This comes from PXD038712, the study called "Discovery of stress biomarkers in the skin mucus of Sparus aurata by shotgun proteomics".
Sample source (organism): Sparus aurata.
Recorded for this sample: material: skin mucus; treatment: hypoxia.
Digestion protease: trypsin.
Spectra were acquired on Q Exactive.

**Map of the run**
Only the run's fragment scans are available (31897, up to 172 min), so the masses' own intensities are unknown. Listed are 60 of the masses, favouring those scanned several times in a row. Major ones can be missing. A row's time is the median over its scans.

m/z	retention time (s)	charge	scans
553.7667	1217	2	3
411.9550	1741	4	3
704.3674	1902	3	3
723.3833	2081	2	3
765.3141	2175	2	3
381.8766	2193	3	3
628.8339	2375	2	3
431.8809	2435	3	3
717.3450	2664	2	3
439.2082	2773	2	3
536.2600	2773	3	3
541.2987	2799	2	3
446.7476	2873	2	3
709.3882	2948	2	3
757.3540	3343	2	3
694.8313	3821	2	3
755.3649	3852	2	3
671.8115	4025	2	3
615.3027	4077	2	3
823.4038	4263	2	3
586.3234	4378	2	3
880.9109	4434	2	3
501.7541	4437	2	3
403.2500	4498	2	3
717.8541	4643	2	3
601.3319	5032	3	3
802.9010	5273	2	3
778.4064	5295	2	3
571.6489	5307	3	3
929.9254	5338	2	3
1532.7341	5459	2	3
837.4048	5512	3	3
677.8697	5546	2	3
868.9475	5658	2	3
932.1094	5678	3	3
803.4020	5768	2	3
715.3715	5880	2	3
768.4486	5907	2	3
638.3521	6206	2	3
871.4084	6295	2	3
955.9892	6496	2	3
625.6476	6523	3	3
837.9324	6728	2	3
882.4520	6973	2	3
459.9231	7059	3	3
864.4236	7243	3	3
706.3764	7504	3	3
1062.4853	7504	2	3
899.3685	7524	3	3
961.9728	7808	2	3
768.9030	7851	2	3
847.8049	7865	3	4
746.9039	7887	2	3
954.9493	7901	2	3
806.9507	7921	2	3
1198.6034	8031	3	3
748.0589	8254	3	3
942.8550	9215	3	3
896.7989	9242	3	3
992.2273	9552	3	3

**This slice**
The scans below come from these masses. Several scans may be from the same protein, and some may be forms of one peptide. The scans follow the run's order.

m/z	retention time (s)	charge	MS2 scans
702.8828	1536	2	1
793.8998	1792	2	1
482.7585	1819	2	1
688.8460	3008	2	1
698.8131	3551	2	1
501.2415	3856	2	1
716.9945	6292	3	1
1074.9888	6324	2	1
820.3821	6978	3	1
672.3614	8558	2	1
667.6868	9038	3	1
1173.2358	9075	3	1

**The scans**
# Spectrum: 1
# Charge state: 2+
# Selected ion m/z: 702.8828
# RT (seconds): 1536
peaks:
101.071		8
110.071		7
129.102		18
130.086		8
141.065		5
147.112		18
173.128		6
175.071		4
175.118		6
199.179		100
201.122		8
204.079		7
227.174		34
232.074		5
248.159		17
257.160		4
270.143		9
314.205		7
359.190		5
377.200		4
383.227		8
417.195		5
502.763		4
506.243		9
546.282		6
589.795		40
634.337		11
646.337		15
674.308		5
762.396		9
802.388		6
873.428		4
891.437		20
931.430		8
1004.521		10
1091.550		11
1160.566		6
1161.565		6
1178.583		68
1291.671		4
Match: IISSLEQKEETK
Conf.: secure
Ion assignments: 199.18: a2 | 1178.58: y10 | 589.80: y10++ | 227.17: b2 | 891.44: y7 | 147.11: y1 | 129.10: y1-H2O | 248.16: y2 | 646.34: y11++ | 1091.55: y9 | 634.34: y5 | 1004.52: y8 | 762.40: y6 | 506.24: y4 | 383.23: b4-H2O | 201.12: int. IS | 101.07: immonium Q | 130.09: y1-NH3 | 314.21: b3 | 1161.57: y10-NH3 | 546.28: y9++ | 1160.57: y10-H2O | 173.13: int. IS-CO | 417.20: int. SSLE | 359.19: y3-H2O | 873.43: y7-H2O | 377.20: y3 | 1291.67: y11 | 175.07: int. SS | 502.76: y8++ | 257.16: int. QK

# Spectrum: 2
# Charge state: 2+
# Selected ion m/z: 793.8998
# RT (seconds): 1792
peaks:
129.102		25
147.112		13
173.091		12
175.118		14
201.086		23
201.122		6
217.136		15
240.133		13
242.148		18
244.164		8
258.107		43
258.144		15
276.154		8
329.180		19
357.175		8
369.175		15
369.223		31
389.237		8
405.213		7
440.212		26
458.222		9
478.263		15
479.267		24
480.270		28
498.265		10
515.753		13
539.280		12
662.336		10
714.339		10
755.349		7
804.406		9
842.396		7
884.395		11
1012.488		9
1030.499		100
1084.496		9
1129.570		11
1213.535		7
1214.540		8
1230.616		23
Match: AEGVTVPEAAKEEEK
Conf.: secure
Ion assignments: 1030.50: y9 | 258.11: b3 | 440.21: b5-H2O | 129.10: y1-H2O | 1230.62: y11 | 201.09: b2 | 329.18: a4 | 258.14: y2-H2O | 369.18: int. PEAA | 147.11: y1 | 515.75: y9++ | 539.28: b6-H2O | 173.09: a2 | 1129.57: y10 | 662.34: y5 | 804.41: y7 | 458.22: b5 | 1012.49: y9-H2O | 276.15: y2 | 357.18: b4 | 201.12: int. VT

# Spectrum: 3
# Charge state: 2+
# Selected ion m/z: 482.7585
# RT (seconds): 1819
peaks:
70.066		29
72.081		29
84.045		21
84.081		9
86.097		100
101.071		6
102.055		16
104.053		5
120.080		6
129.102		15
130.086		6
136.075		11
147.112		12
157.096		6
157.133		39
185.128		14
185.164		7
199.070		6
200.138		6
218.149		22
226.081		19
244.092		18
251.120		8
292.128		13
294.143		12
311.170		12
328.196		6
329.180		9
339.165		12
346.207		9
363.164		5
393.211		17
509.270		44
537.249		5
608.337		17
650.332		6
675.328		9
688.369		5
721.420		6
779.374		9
Match: ENLVYQAK
Conf.: secure
Ion assignments: 86.10: immonium L/I | 509.27: y4 | 72.08: immonium V | 218.15: y2 | 84.05: immonium E-H2O | 226.08: b2-H2O | 244.09: b2 | 608.34: y5 | 102.06: a1 | 129.10: y1-H2O | 292.13: int. YQ | 147.11: y1 | 339.17: b3-H2O | 136.08: immonium Y | 329.18: a3 | 84.08: immonium K-NH3 | 346.21: y3 | 101.07: immonium Q | 721.42: y6 | 200.14: y2-H2O | 328.20: y3-H2O | 130.09: y1-NH3 | 363.16: int. YQA

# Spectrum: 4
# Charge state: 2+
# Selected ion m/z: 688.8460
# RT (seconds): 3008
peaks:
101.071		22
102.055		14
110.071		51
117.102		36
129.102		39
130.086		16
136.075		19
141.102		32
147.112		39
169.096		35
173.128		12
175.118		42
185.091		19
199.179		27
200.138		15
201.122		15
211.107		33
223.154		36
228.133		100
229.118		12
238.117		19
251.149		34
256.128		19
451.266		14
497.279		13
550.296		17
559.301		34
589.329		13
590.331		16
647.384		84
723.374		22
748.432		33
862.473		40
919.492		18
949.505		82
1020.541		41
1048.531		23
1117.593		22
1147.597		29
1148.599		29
Match: GDSPASNTPVYIR
Conf.: secure
Ion assignments: 647.38: y5 | 949.51: y8 | 175.12: y1 | 1020.54: y9 | 862.47: y7 | 559.30: y10++ | 748.43: y6 | 1117.59: y10 | 136.08: immonium Y | 256.13: int. SPA | 238.12: int. SPA-H2O | 550.30: y10-H2O++ | 451.27: y3

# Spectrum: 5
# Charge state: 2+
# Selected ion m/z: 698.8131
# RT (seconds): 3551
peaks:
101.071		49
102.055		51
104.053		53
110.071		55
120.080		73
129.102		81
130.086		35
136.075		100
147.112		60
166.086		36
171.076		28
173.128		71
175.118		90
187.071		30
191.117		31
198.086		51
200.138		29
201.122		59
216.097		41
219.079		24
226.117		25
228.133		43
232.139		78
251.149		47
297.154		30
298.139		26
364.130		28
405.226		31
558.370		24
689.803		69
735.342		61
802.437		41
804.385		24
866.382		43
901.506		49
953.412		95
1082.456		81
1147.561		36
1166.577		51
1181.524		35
Match: QSVESMSQDVMR
Conf.: secure
Ion assignments: 953.41: y8 | 175.12: y1 | 1082.46: y9 | 689.80: p-H2O++ | 735.34: y6 | 104.05: immonium M | 198.09: b2-H2O | 102.06: immonium E | 101.07: a1 | 866.38: y7 | 216.10: b2 | 1181.52: y10 | 405.23: y3 | 297.15: b3-H2O | 298.14: b3-NH3

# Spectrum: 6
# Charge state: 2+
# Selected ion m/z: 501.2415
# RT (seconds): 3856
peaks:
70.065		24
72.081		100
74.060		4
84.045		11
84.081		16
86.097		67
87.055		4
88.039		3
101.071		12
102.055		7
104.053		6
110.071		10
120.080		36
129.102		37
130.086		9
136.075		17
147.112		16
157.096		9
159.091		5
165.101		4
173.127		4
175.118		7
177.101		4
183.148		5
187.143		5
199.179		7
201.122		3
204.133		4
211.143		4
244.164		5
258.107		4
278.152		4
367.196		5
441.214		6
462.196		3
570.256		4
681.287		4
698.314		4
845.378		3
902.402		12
Match: VGFQEYMK
Conf.: secure
Ion assignments: 72.08: immonium V | 129.10: a2 | 120.08: immonium F | 136.08: immonium Y | 147.11: y1 | 84.08: immonium K-NH3 | 101.07: immonium Q | 902.40: y7 | 84.05: immonium E-H2O | 157.10: b2 | 130.09: y1-NH3 | 102.06: immonium E | 441.21: y3 | 104.05: immonium M | 570.26: y4 | 278.15: y2 | 698.31: y5 | 258.11: int. QE | 681.29: y5-NH3 | 845.38: y6 | 462.20: int. GFQE

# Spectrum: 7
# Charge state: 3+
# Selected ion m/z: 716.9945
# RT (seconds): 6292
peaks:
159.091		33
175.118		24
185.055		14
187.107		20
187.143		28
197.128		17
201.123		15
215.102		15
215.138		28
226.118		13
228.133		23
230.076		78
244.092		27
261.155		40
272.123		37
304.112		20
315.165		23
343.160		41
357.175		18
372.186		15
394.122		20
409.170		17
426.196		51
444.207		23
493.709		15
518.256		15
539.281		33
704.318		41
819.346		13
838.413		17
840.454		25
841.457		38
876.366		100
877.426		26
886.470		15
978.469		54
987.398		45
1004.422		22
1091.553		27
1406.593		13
Match: DNLTLWTSDVQGDGEEQNK
Conf.: secure
Ion assignments: 876.37: y8 | 230.08: b2 | 426.20: b4-H2O | 987.40: y9-NH3 | 343.16: b3 | 704.32: y6 | 261.16: y2 | 539.28: b5-H2O | 159.09: immonium W | 187.14: int. LT-CO | 215.14: int. LT | 315.17: a3 | 228.13: int. NL | 444.21: b4 | 1004.42: y9 | 187.11: int. DV-CO | 304.11: int. TSD | 197.13: int. LT-H2O | 493.71: y9-H2O++ | 518.26: y4 | 215.10: int. DV | 372.19: y3-NH3 | 819.35: y7 | 1406.59: y13

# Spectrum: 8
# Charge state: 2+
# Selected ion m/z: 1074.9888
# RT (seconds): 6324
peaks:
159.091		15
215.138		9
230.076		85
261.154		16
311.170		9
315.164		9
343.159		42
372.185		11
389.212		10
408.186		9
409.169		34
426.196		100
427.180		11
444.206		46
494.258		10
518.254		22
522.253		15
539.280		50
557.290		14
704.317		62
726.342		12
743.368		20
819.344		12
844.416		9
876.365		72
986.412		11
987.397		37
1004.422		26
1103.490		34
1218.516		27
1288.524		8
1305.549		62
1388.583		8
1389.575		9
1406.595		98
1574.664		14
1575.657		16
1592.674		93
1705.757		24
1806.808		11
The same neutral mass as scan 7, at another charge. The peaks in common include that scan's b4, y2, y4, y6, y7, y8, y9 and y13.
Match: DNLTLWTSDVQGDGEEQNK
Conf.: secure
Ion assignments: 426.20: b4-H2O | 1406.60: y13 | 1592.67: y14 | 230.08: b2 | 876.37: y8 | 704.32: y6 | 1305.55: y12 | 539.28: b5-H2O | 444.21: b4 | 343.16: b3 | 987.40: y9-NH3 | 1103.49: y10 | 1218.52: y11 | 1004.42: y9 | 1705.76: y15 | 518.25: y4 | 743.37: b6 | 1575.66: y14-NH3 | 261.15: y2 | 159.09: immonium W | 557.29: b5 | 1574.66: y14-H2O | 819.34: y7 | 726.34: b6-NH3 | 1806.81: y16 | 427.18: b4-NH3 | 986.41: y9-H2O | 372.19: y3-NH3 | 389.21: y3 | 844.42: b7 | 1389.58: y13-NH3 | 215.14: int. LT | 315.16: a3 | 1388.58: y13-H2O | 1288.52: y12-NH3

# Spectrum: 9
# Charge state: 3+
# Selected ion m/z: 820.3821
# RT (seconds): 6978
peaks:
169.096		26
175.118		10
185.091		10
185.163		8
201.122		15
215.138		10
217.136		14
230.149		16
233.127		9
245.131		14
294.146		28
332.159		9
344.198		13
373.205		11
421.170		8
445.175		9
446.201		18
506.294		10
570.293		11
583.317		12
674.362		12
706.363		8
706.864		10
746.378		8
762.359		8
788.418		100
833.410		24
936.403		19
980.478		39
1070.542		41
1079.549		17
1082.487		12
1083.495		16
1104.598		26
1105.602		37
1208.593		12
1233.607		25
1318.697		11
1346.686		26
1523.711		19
Match: PAYNPYTEPSMEVFSYHEGLK
Conf.: secure
Ion assignments: 980.48: y8 | 169.10: b2 | 833.41: y7 | 936.40: b8 | 1523.71: y13 | 446.20: b4 | 1079.55: y9 | 1208.59: y10 | 583.32: y5 | 332.16: b3 | 445.18: int. EPSM | 746.38: y6 | 762.36: y13++

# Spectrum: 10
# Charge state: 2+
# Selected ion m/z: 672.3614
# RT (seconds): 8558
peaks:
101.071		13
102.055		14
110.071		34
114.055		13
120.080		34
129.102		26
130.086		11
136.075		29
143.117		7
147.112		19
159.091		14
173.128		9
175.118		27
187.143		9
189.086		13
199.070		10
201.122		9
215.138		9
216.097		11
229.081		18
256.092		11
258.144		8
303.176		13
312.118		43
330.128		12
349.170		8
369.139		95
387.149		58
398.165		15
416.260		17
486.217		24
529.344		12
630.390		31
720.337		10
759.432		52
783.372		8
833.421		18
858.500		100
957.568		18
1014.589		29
Match: [Acetyl]-ADTGVVETLLQR
Conf.: secure
Ion assignments: 858.50: y7 | 369.14: b4-H2O | 387.15: b4 | 759.43: y6 | 312.12: b3-H2O | 630.39: y5 | 1014.59: y9 | 175.12: y1 | 486.22: b5 | 957.57: y8 | 229.08: b2 | 416.26: y3 | 102.06: immonium E | 101.07: immonium Q | 114.06: b1 | 303.18: y2 | 529.34: y4 | 330.13: b3 | 215.14: int. TL | 187.14: int. TL-CO | 258.14: int. TGV

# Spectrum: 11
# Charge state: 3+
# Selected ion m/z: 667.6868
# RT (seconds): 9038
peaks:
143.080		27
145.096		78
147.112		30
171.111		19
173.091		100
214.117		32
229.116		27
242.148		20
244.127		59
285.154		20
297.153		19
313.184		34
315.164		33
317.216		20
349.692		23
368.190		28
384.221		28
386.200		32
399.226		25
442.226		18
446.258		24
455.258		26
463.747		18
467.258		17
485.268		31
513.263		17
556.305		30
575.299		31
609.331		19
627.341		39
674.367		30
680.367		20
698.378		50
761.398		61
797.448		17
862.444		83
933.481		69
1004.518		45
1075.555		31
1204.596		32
Match: TAAAAVAAAVEAAATSVEEAVK
Conf.: secure
Ion assignments: 173.09: b2 | 862.44: y8 | 145.10: a2 | 933.48: y9 | 761.40: y7 | 244.13: b3 | 698.38: b9 | 1004.52: y10 | 627.34: b8 | 313.18: int. AAAV | 315.16: b4 | 1204.60: y12 | 214.12: int. AAA | 386.20: b5 | 1075.56: y11 | 575.30: y5 | 485.27: b6 | 556.31: b7 | 147.11: y1 | 674.37: y6 | 368.19: b5-H2O | 143.08: int. AA | 229.12: int. VE | 446.26: y4 | 242.15: int. AAV | 317.22: y3 | 680.37: b9-H2O | 285.15: int. AAAA | 171.11: int. AV | 609.33: b8-H2O | 297.15: b4-H2O | 467.26: b6-H2O | 797.45: b10

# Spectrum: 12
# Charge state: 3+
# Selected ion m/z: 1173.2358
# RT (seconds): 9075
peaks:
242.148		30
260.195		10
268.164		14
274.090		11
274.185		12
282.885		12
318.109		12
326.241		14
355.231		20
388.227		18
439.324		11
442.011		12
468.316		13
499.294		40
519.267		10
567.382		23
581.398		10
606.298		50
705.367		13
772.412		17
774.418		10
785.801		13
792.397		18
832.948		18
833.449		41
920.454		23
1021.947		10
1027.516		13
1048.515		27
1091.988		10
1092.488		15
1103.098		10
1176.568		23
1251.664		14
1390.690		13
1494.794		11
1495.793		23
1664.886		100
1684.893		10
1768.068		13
Match: MEGMLSGFQSDLSSISSEIQTLQQQSVSMNVR
Conf.: probable
Ion assignments: 606.30: y5 | 1048.52: y9 | 1176.57: y10 | 920.45: y8 | 792.40: y7 | 388.23: y3 | 705.37: y6 | 1390.69: y12 | 318.11: b3 | 274.19: y2 | 519.27: y4

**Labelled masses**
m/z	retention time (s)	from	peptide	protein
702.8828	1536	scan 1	IISSLEQKEETK	14-3-3 protein epsilon (A0A671W001)
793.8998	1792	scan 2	AEGVTVPEAAKEEEK	s100u
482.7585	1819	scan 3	ENLVYQAK	14-3-3 protein epsilon (A0A671W001)
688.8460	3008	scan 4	GDSPASNTPVYIR	FN1
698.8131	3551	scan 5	QSVESMSQDVMR	VPS52
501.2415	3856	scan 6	VGFQEYMK	s100u
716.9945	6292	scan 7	DNLTLWTSDVQGDGEEQNK	14-3-3 protein epsilon (A0A671W001)
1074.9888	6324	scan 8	DNLTLWTSDVQGDGEEQNK	14-3-3 protein epsilon (A0A671W001)
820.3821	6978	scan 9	PAYNPYTEPSMEVFSYHEGLK	FARSA
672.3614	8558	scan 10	[Acetyl]-ADTGVVETLLQR	FARSA
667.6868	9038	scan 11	TAAAAVAAAVEAAATSVEEAVK	s100u
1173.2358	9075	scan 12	MEGMLSGFQSDLSSISSEIQTLQQQSVSMNVR	VPS52

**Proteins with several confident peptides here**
- Scans 1, 3, 7 and 8: 3 peptides of 14-3-3 protein epsilon (LOC115593449, A0A671W001). These scans cover residues 5-12, 62-73 and 227-245 of its 256 residues.
- Scans 2, 6 and 11: 3 peptides of S100 calcium binding protein U (s100u, A0A671UU33). These scans cover residues 63-70 and 173-209 of its 242 residues.
- Scans 5 and 12: 2 peptides of Vacuolar protein sorting-associated protein 52 homolog (VPS52, A0A671TMC8). These scans cover residues 118-149 and 649-660 of its 721 residues.
- Scans 9 and 10: 2 peptides of Phenylalanine--tRNA ligase alpha subunit (FARSA, A0A671Y4H1). These scans cover residues 2-13 and 406-426 of its 505 residues.